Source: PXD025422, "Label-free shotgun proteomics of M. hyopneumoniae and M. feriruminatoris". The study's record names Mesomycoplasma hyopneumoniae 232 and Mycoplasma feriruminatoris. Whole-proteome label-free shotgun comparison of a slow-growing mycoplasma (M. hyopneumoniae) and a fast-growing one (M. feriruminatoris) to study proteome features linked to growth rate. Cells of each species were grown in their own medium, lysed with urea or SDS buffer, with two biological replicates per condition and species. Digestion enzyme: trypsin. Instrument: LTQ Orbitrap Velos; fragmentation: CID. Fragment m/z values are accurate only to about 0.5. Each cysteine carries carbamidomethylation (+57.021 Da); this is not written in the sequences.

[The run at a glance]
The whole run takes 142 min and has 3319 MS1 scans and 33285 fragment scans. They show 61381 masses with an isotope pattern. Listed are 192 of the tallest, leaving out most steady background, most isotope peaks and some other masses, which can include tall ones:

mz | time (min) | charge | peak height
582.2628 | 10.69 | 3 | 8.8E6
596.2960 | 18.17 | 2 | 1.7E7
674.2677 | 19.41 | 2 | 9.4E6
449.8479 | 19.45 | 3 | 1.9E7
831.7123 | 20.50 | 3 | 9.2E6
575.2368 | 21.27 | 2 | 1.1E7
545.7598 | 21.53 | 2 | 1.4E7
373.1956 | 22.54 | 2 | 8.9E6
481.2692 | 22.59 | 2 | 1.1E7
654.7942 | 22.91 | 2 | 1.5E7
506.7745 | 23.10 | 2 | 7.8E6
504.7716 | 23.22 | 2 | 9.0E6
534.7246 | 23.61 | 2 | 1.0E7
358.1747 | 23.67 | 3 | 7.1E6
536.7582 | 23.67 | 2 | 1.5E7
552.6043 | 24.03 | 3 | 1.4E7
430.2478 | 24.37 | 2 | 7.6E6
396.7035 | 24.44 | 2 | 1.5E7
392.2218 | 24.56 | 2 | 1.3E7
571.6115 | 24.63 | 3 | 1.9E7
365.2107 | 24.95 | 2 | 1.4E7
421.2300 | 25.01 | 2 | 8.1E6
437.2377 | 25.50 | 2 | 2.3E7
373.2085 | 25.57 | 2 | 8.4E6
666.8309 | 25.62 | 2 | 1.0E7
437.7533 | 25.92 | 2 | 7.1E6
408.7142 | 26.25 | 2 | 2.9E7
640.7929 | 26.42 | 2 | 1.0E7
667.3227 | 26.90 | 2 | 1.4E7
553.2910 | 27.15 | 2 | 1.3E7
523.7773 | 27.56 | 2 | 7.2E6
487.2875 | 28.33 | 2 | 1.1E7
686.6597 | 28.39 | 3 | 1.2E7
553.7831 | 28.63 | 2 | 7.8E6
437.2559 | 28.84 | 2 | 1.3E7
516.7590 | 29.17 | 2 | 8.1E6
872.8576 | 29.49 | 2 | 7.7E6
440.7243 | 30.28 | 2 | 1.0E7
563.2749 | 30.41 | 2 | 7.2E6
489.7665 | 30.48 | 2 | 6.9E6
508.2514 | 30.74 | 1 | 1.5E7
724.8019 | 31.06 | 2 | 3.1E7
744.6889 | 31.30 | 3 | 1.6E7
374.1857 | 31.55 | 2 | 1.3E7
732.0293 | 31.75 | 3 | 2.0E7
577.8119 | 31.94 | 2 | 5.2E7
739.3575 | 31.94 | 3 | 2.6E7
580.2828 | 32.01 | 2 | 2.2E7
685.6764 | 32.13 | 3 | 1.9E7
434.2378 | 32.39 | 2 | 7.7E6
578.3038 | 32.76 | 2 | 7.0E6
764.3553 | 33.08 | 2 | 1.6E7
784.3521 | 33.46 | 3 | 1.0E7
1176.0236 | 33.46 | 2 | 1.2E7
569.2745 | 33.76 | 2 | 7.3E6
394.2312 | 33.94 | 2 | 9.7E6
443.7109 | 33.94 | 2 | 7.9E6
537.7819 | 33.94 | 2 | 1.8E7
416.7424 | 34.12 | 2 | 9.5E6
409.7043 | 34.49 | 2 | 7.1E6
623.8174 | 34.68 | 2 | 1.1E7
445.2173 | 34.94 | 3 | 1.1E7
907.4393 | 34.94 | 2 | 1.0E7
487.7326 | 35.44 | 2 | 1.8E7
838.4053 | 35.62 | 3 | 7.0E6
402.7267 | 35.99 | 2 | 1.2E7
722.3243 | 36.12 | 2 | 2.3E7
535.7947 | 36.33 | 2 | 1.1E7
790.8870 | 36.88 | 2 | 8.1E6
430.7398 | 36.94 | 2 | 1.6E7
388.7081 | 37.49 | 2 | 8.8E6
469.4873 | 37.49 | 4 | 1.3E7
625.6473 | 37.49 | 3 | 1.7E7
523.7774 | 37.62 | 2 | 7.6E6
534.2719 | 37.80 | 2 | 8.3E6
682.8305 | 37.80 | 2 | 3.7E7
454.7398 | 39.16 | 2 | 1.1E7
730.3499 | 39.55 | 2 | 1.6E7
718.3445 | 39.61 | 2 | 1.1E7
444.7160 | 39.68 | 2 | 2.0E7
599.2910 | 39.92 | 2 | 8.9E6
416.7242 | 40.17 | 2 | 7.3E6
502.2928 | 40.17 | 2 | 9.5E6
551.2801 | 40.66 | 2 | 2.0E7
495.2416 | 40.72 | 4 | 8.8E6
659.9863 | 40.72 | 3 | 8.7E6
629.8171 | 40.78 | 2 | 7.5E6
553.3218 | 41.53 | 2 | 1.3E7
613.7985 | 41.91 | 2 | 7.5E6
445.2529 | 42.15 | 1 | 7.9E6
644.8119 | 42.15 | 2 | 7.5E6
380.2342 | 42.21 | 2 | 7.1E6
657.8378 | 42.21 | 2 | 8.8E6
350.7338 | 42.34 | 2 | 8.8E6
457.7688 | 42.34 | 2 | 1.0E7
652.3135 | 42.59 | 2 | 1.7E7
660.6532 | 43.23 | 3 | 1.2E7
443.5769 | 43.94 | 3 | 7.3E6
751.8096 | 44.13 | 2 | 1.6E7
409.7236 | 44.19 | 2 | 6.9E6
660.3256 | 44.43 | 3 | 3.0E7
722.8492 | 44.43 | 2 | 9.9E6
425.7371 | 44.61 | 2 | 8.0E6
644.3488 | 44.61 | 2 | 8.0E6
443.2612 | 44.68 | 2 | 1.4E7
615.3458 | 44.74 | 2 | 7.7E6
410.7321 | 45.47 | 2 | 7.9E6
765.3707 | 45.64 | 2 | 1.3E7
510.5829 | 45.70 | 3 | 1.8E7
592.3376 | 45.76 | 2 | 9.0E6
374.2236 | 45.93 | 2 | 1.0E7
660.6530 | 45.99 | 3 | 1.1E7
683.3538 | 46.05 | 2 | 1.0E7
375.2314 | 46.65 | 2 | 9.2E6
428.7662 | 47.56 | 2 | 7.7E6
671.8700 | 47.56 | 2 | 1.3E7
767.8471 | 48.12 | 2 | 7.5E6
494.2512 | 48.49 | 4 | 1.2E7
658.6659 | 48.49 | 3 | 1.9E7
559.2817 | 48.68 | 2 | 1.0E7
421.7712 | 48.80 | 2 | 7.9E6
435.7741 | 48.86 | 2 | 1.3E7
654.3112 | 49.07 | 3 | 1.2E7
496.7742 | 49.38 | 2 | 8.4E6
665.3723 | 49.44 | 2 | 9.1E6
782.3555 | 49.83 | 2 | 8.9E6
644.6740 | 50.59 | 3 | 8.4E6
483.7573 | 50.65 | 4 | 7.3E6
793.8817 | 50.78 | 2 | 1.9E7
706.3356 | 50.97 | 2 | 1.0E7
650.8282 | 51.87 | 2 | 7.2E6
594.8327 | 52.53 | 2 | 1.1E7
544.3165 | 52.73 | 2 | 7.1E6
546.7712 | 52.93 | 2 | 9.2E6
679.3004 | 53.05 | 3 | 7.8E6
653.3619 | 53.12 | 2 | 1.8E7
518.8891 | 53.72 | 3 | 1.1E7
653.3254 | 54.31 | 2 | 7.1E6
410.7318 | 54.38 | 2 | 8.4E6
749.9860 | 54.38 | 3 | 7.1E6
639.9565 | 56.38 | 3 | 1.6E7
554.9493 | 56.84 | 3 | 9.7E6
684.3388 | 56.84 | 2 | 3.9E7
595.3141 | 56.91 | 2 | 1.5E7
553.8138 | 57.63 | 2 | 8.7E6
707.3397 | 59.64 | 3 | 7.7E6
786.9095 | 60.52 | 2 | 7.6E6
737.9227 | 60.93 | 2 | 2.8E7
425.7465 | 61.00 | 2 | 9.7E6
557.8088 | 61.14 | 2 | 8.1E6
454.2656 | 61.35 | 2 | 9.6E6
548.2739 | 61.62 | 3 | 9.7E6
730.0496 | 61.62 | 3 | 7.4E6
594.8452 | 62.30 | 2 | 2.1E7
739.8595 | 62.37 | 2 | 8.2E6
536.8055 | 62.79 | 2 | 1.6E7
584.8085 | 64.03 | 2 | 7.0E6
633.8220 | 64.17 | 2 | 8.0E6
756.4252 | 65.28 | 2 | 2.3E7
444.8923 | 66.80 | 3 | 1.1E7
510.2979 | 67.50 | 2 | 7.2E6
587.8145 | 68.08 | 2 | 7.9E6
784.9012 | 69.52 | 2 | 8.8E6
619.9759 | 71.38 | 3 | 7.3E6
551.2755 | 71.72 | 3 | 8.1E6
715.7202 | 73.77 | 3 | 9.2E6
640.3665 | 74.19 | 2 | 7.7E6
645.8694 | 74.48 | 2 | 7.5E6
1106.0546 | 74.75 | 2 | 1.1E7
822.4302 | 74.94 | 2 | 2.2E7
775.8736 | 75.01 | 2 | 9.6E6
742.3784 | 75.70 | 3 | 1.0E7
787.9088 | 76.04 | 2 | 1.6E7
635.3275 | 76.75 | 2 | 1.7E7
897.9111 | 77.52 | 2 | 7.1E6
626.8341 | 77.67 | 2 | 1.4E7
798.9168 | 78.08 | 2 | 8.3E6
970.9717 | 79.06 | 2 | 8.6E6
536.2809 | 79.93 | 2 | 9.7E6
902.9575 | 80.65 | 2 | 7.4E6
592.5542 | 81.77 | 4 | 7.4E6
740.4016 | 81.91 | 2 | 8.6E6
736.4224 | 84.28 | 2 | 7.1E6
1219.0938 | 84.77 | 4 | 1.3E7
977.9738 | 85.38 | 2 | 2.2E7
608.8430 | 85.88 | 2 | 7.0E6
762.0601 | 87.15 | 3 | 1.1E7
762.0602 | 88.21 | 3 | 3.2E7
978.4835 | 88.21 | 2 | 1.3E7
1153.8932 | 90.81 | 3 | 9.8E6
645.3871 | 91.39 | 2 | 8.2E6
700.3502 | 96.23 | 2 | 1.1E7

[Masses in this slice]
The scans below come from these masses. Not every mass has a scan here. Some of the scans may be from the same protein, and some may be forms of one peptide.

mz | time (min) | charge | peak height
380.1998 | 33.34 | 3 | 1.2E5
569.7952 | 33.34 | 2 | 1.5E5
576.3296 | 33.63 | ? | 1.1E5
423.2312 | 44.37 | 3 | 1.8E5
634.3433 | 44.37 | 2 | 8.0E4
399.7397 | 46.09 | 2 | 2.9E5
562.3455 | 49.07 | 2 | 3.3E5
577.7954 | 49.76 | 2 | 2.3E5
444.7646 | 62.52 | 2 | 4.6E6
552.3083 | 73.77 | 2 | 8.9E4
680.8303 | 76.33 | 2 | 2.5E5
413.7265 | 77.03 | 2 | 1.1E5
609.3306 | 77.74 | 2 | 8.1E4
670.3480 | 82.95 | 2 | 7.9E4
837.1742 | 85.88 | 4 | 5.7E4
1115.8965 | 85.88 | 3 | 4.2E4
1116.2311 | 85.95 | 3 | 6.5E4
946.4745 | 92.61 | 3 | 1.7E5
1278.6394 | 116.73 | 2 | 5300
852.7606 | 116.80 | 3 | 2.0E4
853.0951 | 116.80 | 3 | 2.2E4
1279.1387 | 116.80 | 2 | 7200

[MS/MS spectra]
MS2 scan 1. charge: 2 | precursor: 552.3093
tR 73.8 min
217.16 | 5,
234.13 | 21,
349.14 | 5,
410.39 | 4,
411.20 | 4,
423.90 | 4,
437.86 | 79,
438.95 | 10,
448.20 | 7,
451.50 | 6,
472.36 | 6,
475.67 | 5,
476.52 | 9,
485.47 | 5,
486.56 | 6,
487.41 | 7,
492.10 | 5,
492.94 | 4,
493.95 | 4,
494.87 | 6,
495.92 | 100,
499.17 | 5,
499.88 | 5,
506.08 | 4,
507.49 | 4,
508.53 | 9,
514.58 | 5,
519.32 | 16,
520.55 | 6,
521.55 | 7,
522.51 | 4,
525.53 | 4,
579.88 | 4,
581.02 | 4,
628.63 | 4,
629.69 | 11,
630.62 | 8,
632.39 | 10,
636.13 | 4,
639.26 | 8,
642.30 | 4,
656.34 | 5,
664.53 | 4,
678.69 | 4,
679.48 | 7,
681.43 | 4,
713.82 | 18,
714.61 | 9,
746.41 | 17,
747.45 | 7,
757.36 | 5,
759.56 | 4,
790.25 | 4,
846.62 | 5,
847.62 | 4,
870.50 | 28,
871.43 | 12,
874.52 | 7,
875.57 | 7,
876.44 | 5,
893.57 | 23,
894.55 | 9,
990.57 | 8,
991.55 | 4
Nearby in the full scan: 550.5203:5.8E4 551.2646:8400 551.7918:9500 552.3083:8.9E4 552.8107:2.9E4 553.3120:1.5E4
Fragment matches:
mz,ion
217.16,y2-17
234.13,y2
349.14,y3
448.20,y4
472.36,b4
495.92,y9^2+
519.32,y5
632.39,y6
656.34,b6
746.41,y7
747.45,y7 isotope
870.50,b8
871.43,b8 isotope
875.57,y8-18
893.57,y8
894.55,y8 isotope
990.57,y9
991.55,y9 isotope
Interpretation: LPFNLAVDSK - confident, 99%
Protein: Glutamyl-tRNA amidotransferase subunit A (gatA, Q602C1, Mesomycoplasma hyopneumoniae)

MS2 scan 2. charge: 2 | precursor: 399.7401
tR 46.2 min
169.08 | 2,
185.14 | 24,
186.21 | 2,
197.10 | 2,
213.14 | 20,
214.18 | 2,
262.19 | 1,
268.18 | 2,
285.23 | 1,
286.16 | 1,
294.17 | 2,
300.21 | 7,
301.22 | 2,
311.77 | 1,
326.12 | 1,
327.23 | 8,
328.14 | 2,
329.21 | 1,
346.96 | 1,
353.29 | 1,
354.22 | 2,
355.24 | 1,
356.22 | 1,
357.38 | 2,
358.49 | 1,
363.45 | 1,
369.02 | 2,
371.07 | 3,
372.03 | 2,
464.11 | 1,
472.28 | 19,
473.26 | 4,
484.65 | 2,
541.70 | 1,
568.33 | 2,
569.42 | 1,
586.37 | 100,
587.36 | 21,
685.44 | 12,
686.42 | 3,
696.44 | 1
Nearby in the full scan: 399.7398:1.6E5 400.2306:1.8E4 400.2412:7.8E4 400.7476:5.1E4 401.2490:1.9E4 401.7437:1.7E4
Fragment matches:
mz,ion
185.14,a2
213.14,b2
327.23,b3
472.28,y4
473.26,y4 isotope
586.37,y5
587.36,y5 isotope
685.44,y6
686.42,y6 isotope
Interpretation: IVNPLDK - fairly confident, 95%
Protein: Glutamyl-tRNA amidotransferase subunit A (gatA, Q602C1, Mesomycoplasma hyopneumoniae)

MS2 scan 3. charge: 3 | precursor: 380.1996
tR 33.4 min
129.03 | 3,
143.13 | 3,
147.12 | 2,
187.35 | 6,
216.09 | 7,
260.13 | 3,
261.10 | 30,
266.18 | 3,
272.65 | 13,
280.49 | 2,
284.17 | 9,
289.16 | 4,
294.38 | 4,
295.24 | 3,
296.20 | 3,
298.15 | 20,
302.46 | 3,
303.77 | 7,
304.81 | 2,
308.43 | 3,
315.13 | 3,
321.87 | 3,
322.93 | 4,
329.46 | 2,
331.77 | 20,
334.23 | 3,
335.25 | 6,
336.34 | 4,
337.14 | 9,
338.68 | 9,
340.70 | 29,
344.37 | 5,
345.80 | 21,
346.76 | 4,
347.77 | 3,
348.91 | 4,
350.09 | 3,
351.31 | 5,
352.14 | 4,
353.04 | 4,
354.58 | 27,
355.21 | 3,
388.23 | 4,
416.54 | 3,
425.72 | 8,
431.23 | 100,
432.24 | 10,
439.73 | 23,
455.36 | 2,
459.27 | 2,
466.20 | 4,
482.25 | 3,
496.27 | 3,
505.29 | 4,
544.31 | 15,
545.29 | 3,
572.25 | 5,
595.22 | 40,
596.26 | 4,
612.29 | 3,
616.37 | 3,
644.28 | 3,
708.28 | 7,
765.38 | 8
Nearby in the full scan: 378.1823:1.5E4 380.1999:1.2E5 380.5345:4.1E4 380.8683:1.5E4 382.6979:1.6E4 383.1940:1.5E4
Fragment matches:
mz,ion
129.03,y1-18
147.12,y1
216.09,y5^2+
261.10,y3
272.65,y6^2+
298.15,b5^2+
337.14,y7^2+
345.80,b6-18^2+
354.58,b6^2+
431.23,y5
432.24,y5 isotope
439.73,b8^2+
466.20,b4
544.31,y6
545.29,y6 isotope
595.22,b5
596.26,b5 isotope
708.28,b6
765.38,b7
Interpretation: VHNDELGLGGK - confident, 99%
Protein: Glutamyl-tRNA amidotransferase subunit A (gatA, Q602C1, Mesomycoplasma hyopneumoniae)

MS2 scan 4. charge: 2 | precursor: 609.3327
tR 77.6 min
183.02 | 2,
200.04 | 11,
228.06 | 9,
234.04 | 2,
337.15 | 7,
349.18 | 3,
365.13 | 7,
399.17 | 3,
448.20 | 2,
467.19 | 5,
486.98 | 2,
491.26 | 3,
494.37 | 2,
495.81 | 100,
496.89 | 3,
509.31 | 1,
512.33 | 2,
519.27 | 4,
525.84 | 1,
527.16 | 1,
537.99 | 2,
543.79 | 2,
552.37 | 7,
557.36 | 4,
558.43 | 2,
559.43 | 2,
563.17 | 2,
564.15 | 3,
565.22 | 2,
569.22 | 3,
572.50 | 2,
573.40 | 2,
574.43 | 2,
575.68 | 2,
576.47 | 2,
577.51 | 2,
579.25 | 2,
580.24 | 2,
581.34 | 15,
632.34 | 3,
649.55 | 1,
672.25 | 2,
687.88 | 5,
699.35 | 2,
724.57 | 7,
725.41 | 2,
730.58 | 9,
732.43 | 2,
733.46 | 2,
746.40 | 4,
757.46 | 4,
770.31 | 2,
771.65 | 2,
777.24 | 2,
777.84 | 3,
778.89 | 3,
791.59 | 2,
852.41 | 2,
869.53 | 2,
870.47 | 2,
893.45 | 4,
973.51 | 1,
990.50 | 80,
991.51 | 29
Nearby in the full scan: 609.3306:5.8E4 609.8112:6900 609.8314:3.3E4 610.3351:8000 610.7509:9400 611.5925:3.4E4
Compared with scan 1, this peptide measures about 114.05 Da heavier. Recurring here: scan 1's y3, y4, y5, y6, y7, y8, y9 and y9^2+.
Fragment matches:
mz,ion
200.04,a2
228.06,b2
234.04,y2
349.18,y3
448.20,y4
495.81,y9^2+
519.27,y5
552.37,y10^2+
569.22,b5-17
632.34,y6
746.40,y7
893.45,y8
990.50,y9
991.51,y9 isotope
Interpretation: NLPFNLAVDSK - confident, 99%
Protein: Glutamyl-tRNA amidotransferase subunit A (gatA, Q602C1, Mesomycoplasma hyopneumoniae)

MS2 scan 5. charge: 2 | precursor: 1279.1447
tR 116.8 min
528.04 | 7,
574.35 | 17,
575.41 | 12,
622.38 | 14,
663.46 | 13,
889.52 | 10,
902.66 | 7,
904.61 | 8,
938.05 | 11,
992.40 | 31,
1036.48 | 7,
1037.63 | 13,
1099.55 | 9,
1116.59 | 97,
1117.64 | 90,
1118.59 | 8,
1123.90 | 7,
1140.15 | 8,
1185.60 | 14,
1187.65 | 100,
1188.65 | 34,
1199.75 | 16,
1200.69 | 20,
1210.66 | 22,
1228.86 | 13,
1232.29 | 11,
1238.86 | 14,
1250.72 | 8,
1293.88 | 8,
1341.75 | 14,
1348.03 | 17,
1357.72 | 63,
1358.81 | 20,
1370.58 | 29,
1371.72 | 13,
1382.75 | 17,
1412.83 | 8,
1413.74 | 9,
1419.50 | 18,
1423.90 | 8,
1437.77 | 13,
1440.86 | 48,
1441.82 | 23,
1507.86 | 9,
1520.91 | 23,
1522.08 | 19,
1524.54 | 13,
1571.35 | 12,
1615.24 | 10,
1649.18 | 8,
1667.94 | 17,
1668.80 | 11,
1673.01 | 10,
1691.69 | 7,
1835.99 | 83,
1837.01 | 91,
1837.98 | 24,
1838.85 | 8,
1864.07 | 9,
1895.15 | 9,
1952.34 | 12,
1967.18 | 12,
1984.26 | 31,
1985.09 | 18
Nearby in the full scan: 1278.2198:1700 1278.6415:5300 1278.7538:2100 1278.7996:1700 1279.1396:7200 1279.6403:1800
Fragment matches:
mz,ion
574.35,b5
663.46,y6
889.52,b8
904.61,y8
992.40,y18^2+
1036.48,b9
1099.55,y10-17
1116.59,y10
1187.65,y11
1188.65,y11 isotope
1199.75,b10
1357.72,y13
1358.81,y13 isotope
1412.83,a13
1440.86,b13
1441.82,b13 isotope
1520.91,y14
1522.08,y14 isotope
1667.94,y15
1668.80,y15 isotope
1835.99,y17
1837.01,y17 isotope
Interpretation: FDLVVFPAFYGIAPDIQGENSEK isolated at M+1 - fairly confident, 90%
Protein: Glutamyl-tRNA amidotransferase subunit A (gatA, Q602C1, Mesomycoplasma hyopneumoniae)

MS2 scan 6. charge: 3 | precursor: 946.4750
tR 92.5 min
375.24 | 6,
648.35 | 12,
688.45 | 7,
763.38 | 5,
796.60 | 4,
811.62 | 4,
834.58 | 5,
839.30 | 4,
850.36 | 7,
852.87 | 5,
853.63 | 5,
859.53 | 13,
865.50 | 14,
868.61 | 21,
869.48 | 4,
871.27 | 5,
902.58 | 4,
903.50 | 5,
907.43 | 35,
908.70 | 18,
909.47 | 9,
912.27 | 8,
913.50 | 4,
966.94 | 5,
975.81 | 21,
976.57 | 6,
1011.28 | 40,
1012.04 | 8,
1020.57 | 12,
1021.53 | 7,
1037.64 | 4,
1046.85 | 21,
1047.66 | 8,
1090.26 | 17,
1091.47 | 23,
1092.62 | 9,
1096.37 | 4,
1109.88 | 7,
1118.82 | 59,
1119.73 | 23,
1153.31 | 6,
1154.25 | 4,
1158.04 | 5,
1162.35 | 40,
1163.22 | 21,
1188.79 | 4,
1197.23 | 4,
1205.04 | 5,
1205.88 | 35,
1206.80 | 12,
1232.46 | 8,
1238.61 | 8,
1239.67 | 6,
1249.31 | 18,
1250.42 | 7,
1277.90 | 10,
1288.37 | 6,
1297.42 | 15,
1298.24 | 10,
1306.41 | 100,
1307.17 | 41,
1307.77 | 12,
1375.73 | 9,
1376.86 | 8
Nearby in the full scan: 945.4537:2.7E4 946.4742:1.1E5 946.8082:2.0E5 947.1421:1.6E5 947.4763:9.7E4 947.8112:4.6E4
Fragment matches:
mz,ion
375.24,y3
648.35,y6
688.45,y13^2+
763.38,y7
811.62,y15^2+
850.36,y8
859.53,y16-18^2+
868.61,y16^2+
907.43,y9
975.81,y18^2+
1011.28,y19^2+
1020.57,y10
1021.53,y10 isotope
1046.85,y20^2+
1090.26,y21^2+
1091.47,y11
1092.62,y11 isotope
1118.82,y22^2+
1162.35,y23^2+
1205.88,y24^2+
1238.61,y12
1239.67,y12 isotope
1249.31,y25^2+
1277.90,y26^2+
1297.42,y27-18^2+
1306.41,y27^2+
1375.73,y13
1376.86,y13 isotope
Interpretation: LIGGSSSGSAATINFVHFAIGSDTGDSIR - confident, 99%
Protein: Glutamyl-tRNA amidotransferase subunit A (gatA, Q602C1, Mesomycoplasma hyopneumoniae)

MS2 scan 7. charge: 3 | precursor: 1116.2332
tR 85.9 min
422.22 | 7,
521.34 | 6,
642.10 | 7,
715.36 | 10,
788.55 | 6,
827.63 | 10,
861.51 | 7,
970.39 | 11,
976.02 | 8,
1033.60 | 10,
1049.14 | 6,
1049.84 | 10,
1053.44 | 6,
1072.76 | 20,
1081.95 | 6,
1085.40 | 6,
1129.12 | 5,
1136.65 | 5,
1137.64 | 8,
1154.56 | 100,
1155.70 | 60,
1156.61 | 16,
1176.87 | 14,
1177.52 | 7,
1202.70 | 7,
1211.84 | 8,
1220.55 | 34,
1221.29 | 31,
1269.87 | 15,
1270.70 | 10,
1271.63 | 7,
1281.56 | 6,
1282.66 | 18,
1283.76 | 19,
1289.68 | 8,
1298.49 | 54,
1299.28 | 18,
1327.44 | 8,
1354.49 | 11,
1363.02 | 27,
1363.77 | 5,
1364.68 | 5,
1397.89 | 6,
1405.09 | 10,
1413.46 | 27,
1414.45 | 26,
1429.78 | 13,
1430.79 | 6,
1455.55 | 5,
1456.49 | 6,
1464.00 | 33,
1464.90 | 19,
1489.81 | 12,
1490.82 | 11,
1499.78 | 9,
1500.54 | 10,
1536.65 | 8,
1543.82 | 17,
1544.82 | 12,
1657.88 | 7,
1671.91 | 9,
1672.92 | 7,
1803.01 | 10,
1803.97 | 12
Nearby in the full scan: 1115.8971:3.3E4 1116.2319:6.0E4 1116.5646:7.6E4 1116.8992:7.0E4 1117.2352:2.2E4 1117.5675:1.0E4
Fragment matches:
mz,ion
422.22,y3
521.34,y4
642.10,y11^2+
715.36,y12^2+
970.39,y8
976.02,b28^3+
1137.64,y10-17
1154.56,y10
1155.70,y10 isotope
1176.87,y21^2+
1202.70,b12
1211.84,y22-18^2+
1220.55,y22^2+
1282.66,y11
1298.49,y24^2+
1363.02,b26^2+ or y25^2+
1413.46,b27^2+ or y26^2+
1429.78,y12
1430.79,y12 isotope
1464.00,y27^2+
1489.81,b15
1490.82,b15 isotope
1499.78,y28^2+
1536.65,b29^2+
1544.82,y13
1657.88,y14
1803.01,b18
1803.97,b18 isotope
Interpretation: SNFATTEGVSHASSISLLN[Deamidated]FKPSYNATVFQK - fairly confident, 90%
Protein: Glutamyl-tRNA amidotransferase subunit A (gatA, Q602C1, Mesomycoplasma hyopneumoniae)

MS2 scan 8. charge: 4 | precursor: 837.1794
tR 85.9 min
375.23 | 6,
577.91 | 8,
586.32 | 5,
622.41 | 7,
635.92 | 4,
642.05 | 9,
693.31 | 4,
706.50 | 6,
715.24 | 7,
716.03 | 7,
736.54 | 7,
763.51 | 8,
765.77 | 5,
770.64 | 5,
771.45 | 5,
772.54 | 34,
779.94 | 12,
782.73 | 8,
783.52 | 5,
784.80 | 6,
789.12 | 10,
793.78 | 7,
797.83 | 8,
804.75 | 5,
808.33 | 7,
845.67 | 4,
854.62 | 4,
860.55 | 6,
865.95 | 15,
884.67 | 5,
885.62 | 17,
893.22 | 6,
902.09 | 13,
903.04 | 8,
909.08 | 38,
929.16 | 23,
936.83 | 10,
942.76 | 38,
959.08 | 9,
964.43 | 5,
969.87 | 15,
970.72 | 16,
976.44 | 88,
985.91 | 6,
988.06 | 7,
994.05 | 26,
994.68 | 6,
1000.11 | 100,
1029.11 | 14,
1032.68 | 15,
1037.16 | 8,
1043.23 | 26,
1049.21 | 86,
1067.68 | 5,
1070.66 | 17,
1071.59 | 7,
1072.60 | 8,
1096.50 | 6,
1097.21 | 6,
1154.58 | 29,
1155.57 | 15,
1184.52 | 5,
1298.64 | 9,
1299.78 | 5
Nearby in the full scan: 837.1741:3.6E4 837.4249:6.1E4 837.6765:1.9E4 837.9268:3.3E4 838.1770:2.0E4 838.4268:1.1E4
Compared with scan 7, this peptide measures about 0.99 Da lighter. Recurring here: scan 7's y10, y11^2+ and y24^2+.
Fragment matches:
mz,ion
577.91,y10^2+
642.05,y11^2+
693.31,y6
772.54,y13^2+
779.94,b16-18^2+
789.12,b16^2+
808.33,b8
845.67,b17^2+
865.95,y24^3+
885.62,y15^2+
902.09,b18^2+
909.08,y25^3+ or b26^3+
929.16,y16^2+
942.76,y26^3+ or b27^3+
959.08,b19^2+
970.72,y8 or y27-17^3+
976.44,y27^3+ or b10-18
1000.11,y28^3+
1029.11,y18^2+
1032.68,b20^2+
1049.21,y29^3+
1072.60,y19^2+
1096.50,b21^2+
1154.58,y10
1155.57,y10 isotope
1184.52,b12-18
1298.64,y24^2+
Interpretation: SNFATTEGVSHASSISLLNFKPSYNATVFQK - fairly confident, 90%
Protein: Glutamyl-tRNA amidotransferase subunit A (gatA, Q602C1, Mesomycoplasma hyopneumoniae)

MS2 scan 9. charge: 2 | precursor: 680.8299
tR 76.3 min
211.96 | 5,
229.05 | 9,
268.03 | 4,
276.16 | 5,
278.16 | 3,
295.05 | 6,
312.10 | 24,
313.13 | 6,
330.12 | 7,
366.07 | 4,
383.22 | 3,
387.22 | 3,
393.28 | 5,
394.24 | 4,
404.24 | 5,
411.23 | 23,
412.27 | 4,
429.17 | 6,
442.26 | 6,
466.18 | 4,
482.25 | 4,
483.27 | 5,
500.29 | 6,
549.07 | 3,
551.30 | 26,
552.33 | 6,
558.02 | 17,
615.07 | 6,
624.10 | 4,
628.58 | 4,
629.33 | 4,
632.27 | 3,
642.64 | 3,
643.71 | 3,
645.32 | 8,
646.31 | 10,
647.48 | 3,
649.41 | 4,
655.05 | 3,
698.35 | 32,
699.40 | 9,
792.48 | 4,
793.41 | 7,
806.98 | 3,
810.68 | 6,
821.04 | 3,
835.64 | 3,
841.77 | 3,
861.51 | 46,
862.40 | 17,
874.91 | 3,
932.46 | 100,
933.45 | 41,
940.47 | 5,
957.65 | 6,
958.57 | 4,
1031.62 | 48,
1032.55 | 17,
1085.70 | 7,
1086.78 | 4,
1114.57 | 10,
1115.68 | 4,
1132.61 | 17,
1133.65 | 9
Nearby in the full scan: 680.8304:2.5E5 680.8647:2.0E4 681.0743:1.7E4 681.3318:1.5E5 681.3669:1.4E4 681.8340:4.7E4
Fragment matches:
mz,ion
229.05,b2
276.16,y2
312.10,b3-18
330.12,b3
387.22,y3-17
404.24,y3
411.23,b4-18
429.17,b4
482.25,b5-18
483.27,b5-17
500.29,b5
551.30,y4
552.33,y4 isotope
558.02,y9-18^2+
645.32,b6-18
646.31,b6-17
647.48,b6-17 isotope
698.35,y5
699.40,y5 isotope
792.48,b7-18
793.41,b7-17
861.51,y6
862.40,y6 isotope
932.46,y7
933.45,y7 isotope
940.47,b8-17
1031.62,y8
1032.55,y8 isotope
1114.57,y9-18
1115.68,y9-18 isotope
1132.61,y9
1133.65,y9 isotope
Interpretation: NNTVAYFFQEK - confident, 99%
Protein: Glutamyl-tRNA amidotransferase subunit A (gatA, Q602C1, Mesomycoplasma hyopneumoniae)

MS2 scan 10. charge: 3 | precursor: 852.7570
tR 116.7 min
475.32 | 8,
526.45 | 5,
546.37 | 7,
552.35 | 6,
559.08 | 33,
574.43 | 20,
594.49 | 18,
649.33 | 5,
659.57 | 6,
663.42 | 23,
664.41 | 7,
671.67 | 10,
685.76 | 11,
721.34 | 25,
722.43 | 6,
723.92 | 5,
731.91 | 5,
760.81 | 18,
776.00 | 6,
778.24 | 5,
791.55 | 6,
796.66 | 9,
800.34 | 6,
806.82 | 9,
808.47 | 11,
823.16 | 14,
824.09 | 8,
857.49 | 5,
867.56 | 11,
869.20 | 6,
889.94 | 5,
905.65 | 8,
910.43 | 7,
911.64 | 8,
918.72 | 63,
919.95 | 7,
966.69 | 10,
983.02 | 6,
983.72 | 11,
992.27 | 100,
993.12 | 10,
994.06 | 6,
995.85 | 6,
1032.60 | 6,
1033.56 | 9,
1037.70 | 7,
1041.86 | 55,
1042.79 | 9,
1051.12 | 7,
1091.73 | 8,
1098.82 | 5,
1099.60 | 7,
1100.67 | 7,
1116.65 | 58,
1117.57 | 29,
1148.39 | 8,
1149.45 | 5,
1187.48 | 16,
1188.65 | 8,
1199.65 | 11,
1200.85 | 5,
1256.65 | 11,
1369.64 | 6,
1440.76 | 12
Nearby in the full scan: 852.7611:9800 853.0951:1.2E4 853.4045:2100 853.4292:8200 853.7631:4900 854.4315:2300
Fragment matches:
mz,ion
475.32,b4
546.37,a5
559.08,y10^2+
574.43,b5
594.49,y11^2+
663.42,y6
664.41,y6 isotope
685.76,b12^2+
721.34,b6
722.43,b6 isotope
760.81,y14^2+ or b14-18^2+
791.55,y7
918.72,y17^2+
992.27,y18^2+
1041.86,y19^2+
1099.60,y10-17
1116.65,y10
1117.57,y10 isotope
1187.48,y11
1188.65,y11 isotope
1199.65,b10
1256.65,b11
1369.64,b12
1440.76,b13
Interpretation: FDLVVFPAFYGIAPDIQGENSEK - confident, 99%
Protein: Glutamyl-tRNA amidotransferase subunit A (gatA, Q602C1, Mesomycoplasma hyopneumoniae)

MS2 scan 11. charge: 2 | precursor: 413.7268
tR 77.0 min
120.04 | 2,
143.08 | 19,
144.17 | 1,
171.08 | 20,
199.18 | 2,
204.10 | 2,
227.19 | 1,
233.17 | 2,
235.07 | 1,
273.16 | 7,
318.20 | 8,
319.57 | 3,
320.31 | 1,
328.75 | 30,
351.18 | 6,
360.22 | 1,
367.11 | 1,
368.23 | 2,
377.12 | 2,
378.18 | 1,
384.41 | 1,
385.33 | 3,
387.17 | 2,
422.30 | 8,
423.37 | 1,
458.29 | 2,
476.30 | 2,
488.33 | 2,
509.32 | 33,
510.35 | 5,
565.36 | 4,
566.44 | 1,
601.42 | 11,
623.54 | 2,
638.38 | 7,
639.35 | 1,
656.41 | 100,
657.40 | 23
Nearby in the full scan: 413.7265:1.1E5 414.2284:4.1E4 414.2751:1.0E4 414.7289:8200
Fragment matches:
mz,ion
120.04,imm F
143.08,a2
171.08,b2
318.20,b3
328.75,y6^2+
351.18,y3
385.33,y7^2+
422.30,y4
423.37,y4 isotope
476.30,b5
509.32,y5
510.35,y5 isotope
623.54,b6
638.38,y6-18
656.41,y6
657.40,y6 isotope
Interpretation: GLFSAFGK - confident, 99%
Protein: Glutamyl-tRNA amidotransferase subunit A (gatA, Q602C1, Mesomycoplasma hyopneumoniae)

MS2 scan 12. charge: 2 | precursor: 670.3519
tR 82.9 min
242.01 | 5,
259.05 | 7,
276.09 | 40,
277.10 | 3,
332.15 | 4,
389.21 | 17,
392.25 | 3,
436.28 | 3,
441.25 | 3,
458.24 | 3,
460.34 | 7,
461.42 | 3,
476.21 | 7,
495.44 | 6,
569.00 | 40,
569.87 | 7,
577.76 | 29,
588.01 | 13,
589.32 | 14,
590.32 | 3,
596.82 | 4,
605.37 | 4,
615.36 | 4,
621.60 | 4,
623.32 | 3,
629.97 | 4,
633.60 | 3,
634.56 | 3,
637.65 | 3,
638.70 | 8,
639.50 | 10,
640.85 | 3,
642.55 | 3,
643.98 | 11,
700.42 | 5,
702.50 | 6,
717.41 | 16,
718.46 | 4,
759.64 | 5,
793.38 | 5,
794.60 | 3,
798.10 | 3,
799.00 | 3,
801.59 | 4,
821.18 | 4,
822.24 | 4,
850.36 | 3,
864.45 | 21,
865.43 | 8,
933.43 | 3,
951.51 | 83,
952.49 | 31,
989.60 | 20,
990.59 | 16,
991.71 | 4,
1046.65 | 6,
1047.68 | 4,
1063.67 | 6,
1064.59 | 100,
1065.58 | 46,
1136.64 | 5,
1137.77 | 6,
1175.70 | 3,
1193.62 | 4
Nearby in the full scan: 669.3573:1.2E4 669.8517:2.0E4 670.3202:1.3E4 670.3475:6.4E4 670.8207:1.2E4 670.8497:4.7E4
Fragment matches:
mz,ion
276.09,b2 or y2
389.21,y3 or b3
458.24,b4-18
460.34,y4
461.42,y4 isotope
476.21,b4
588.01,y10-18^2+
589.32,y5
590.32,y5 isotope
596.82,y10^2+
605.37,b5-18
623.32,b5
700.42,y6-17
717.41,y6
718.46,y6 isotope
864.45,y7
865.43,y7 isotope
951.51,y8
952.49,y8 isotope
1064.59,y9
1065.58,y9 isotope
1193.62,b10
Interpretation: FQLSFQEALEK - confident, 99%
Protein: Glutamyl-tRNA amidotransferase subunit A (gatA, Q602C1, Mesomycoplasma hyopneumoniae)

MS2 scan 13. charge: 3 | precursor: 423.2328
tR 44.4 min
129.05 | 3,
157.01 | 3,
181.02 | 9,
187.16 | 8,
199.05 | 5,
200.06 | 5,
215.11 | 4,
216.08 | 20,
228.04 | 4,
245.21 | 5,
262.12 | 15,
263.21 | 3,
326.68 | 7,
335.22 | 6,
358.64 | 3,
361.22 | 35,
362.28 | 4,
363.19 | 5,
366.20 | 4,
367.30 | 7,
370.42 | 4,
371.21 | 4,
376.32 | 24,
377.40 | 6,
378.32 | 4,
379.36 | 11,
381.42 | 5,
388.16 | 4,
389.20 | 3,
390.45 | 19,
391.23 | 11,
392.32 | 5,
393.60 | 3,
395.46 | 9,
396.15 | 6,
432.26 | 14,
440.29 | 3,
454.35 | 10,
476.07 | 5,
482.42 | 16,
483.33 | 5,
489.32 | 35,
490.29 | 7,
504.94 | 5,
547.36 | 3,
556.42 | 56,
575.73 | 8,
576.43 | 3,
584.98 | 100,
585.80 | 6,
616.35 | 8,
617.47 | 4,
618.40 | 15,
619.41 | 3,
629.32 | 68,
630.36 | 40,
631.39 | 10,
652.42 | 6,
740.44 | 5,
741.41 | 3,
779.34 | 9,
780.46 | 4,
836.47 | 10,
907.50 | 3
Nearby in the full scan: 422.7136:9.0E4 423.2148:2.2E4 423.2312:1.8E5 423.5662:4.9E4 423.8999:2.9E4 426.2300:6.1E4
Fragment matches:
mz,ion
129.05,a2
181.02,y3^2+
262.12,y2
326.68,y6^2+
361.22,y3
362.28,y3 isotope
390.45,b7^2+ or y11^3+
432.26,y4 or b4
454.35,b9^2+
489.32,y5
490.29,y5 isotope
556.42,y10^2+
575.73,y11-18^2+
584.98,y11^2+
616.35,b6
617.47,b6 isotope
652.42,y6
779.34,b7
780.46,b7 isotope
836.47,y8 or b8
907.50,b9
Interpretation: VGFKPSYGAVSR - confident, 99%
Protein: Glutamyl-tRNA amidotransferase subunit A (gatA, Q602C1, Mesomycoplasma hyopneumoniae)

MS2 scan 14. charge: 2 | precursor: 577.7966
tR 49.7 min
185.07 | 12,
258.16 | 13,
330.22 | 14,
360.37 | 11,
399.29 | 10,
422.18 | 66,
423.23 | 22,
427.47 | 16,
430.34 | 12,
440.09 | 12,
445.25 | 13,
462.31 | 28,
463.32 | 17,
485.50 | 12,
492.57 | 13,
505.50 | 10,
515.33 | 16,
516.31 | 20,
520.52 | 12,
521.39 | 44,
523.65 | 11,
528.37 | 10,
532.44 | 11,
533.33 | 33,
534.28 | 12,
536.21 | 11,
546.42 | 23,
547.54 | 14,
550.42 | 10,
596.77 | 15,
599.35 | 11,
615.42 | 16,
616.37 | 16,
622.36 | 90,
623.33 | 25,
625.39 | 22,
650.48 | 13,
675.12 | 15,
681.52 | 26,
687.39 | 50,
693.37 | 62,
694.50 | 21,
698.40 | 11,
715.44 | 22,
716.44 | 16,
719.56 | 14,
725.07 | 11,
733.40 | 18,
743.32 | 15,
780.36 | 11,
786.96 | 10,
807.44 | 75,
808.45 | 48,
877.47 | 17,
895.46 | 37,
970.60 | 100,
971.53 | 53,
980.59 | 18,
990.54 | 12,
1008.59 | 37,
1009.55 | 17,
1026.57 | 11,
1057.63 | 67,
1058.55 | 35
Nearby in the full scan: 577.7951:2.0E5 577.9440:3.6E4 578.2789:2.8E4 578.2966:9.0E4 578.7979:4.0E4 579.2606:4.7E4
Compared with scan 7, the neutral mass is about 2192.10 Da lighter. Recurring here: that scan's y3, y4 and y8.
Fragment matches:
mz,ion
185.07,b2
330.22,b3-18
422.18,y3
423.23,y3 isotope
445.25,b4-17
462.31,b4
515.33,b5-18
516.31,b5-17
521.39,y4
533.33,b5
534.28,b5 isotope
616.37,b6-18
622.36,y5
623.33,y5 isotope
693.37,y6
694.50,y6 isotope
715.44,b7-18
733.40,b7
807.44,y7
808.45,y7 isotope
970.60,y8
971.53,y8 isotope
980.59,a9
990.54,b9-18
1008.59,b9
1009.55,b9 isotope
1057.63,y9
1058.55,y9 isotope
Interpretation: PSYNATVFQK - confident, 99%
Protein: Glutamyl-tRNA amidotransferase subunit A (gatA, Q602C1, Mesomycoplasma hyopneumoniae)

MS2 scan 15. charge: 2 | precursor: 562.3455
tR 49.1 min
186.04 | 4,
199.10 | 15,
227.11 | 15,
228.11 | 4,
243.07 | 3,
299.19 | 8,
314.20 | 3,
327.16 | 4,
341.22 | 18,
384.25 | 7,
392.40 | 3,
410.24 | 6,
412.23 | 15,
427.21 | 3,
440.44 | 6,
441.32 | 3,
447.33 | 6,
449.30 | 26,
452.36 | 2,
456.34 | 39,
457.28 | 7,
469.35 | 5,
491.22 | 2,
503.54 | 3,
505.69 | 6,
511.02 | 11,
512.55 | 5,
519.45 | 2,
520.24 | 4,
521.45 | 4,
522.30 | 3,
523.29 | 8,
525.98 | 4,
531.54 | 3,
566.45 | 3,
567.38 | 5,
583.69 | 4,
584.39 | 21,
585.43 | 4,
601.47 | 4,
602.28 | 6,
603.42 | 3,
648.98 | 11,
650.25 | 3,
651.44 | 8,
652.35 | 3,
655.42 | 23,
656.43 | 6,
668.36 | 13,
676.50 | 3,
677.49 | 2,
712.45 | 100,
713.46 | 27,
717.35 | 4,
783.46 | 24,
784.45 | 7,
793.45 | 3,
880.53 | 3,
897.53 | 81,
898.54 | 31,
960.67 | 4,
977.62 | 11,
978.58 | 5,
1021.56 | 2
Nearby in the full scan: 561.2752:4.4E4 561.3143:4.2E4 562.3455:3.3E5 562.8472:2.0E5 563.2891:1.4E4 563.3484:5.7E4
Fragment matches:
mz,ion
199.10,a2
227.11,b2
341.22,b3
384.25,a4
412.23,b4
449.30,y9^2+
456.34,y4
457.28,y4 isotope
469.35,b5
523.29,b6-17
567.38,y5-17
584.39,y5
585.43,y5 isotope
651.44,b7-17
652.35,b7-17 isotope
655.42,y6
656.43,y6 isotope
668.36,b7
712.45,y7
713.46,y7 isotope
783.46,y8
784.45,y8 isotope
880.53,y9-17
897.53,y9
898.54,y9 isotope
977.62,b10
978.58,b10 isotope
Interpretation: LINAGAQPLVK - confident, 99%
Protein: Glutamyl-tRNA amidotransferase subunit A (gatA, Q602C1, Mesomycoplasma hyopneumoniae)

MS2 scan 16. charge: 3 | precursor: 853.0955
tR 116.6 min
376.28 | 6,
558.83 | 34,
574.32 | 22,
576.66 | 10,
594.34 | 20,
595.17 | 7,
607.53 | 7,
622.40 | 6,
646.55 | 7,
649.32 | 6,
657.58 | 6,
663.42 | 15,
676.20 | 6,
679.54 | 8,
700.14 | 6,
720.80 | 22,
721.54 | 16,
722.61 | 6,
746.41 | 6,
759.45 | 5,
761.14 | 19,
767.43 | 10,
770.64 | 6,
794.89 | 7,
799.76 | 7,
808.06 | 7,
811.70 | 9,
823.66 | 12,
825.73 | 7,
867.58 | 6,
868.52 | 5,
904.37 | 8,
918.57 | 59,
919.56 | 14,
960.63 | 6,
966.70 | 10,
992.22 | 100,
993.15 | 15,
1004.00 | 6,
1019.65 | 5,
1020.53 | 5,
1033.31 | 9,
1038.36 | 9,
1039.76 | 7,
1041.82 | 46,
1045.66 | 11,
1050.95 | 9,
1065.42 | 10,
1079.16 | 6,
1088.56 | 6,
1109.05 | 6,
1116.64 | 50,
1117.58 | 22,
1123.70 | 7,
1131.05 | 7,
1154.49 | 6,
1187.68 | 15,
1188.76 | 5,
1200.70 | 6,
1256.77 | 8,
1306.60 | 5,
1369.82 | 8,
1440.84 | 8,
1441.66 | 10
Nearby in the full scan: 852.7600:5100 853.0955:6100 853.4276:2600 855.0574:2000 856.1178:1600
Fragment matches:
mz,ion
376.28,b3
558.83,y10^2+
574.32,b5
594.34,y11^2+
663.42,y6
679.54,y13^2+
720.80,b13^2+
721.54,b6
722.61,b6 isotope
761.14,y14^2+
918.57,y17^2+
992.22,y18^2+
1019.65,y9
1041.82,y19^2+
1116.64,y10
1117.58,y10 isotope
1187.68,y11
1188.76,y11 isotope
1256.77,b11
1369.82,b12
1440.84,b13
Interpretation: FDLVVFPAFYGIAPDIQGENSEK isolated at M+1 - confident, 99%
Protein: Glutamyl-tRNA amidotransferase subunit A (gatA, Q602C1, Mesomycoplasma hyopneumoniae)

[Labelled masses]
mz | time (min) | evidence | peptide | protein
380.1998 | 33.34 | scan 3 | VHNDELGLGGK | gatA
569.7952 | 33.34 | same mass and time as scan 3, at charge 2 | VHNDELGLGGK | gatA
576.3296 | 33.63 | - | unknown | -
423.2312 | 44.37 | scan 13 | VGFKPSYGAVSR | gatA
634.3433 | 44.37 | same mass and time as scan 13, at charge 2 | VGFKPSYGAVSR | gatA
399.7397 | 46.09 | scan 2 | IVNPLDK | gatA
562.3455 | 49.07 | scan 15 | LINAGAQPLVK | gatA
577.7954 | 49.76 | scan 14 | PSYNATVFQK | gatA
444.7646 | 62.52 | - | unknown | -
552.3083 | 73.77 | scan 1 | LPFNLAVDSK | gatA
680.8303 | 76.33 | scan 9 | NNTVAYFFQEK | gatA
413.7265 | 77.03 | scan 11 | GLFSAFGK | gatA
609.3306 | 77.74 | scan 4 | NLPFNLAVDSK | gatA
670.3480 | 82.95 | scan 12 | FQLSFQEALEK | gatA
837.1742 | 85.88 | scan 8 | SNFATTEGVSHASSISLLNFKPSYNATVFQK | gatA
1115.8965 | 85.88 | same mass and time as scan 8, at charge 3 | SNFATTEGVSHASSISLLNFKPSYNATVFQK | gatA
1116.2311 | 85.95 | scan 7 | SNFATTEGVSHASSISLLN[Deamidated]FKPSYNATVFQK | gatA
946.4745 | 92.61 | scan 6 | LIGGSSSGSAATINFVHFAIGSDTGDSIR | gatA
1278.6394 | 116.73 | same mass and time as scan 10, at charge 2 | FDLVVFPAFYGIAPDIQGENSEK | gatA
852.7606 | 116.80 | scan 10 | FDLVVFPAFYGIAPDIQGENSEK | gatA
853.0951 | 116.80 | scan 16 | FDLVVFPAFYGIAPDIQGENSEK isolated at M+1 | gatA
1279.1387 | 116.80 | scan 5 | FDLVVFPAFYGIAPDIQGENSEK isolated at M+1 | gatA

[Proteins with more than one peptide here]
- Scans 1, 2, 3, 4, 5, 6, 7, 8, 9, 10, 11, 12, 13, 14, 15 and 16: 13 peptides of Glutamyl-tRNA amidotransferase subunit A (gatA, Q602C1, Mesomycoplasma hyopneumoniae). These scans cover residues 4-14, 20-30, 46-113, 116-144, 153-164, 354-376 and 405-415 of its 439 residues.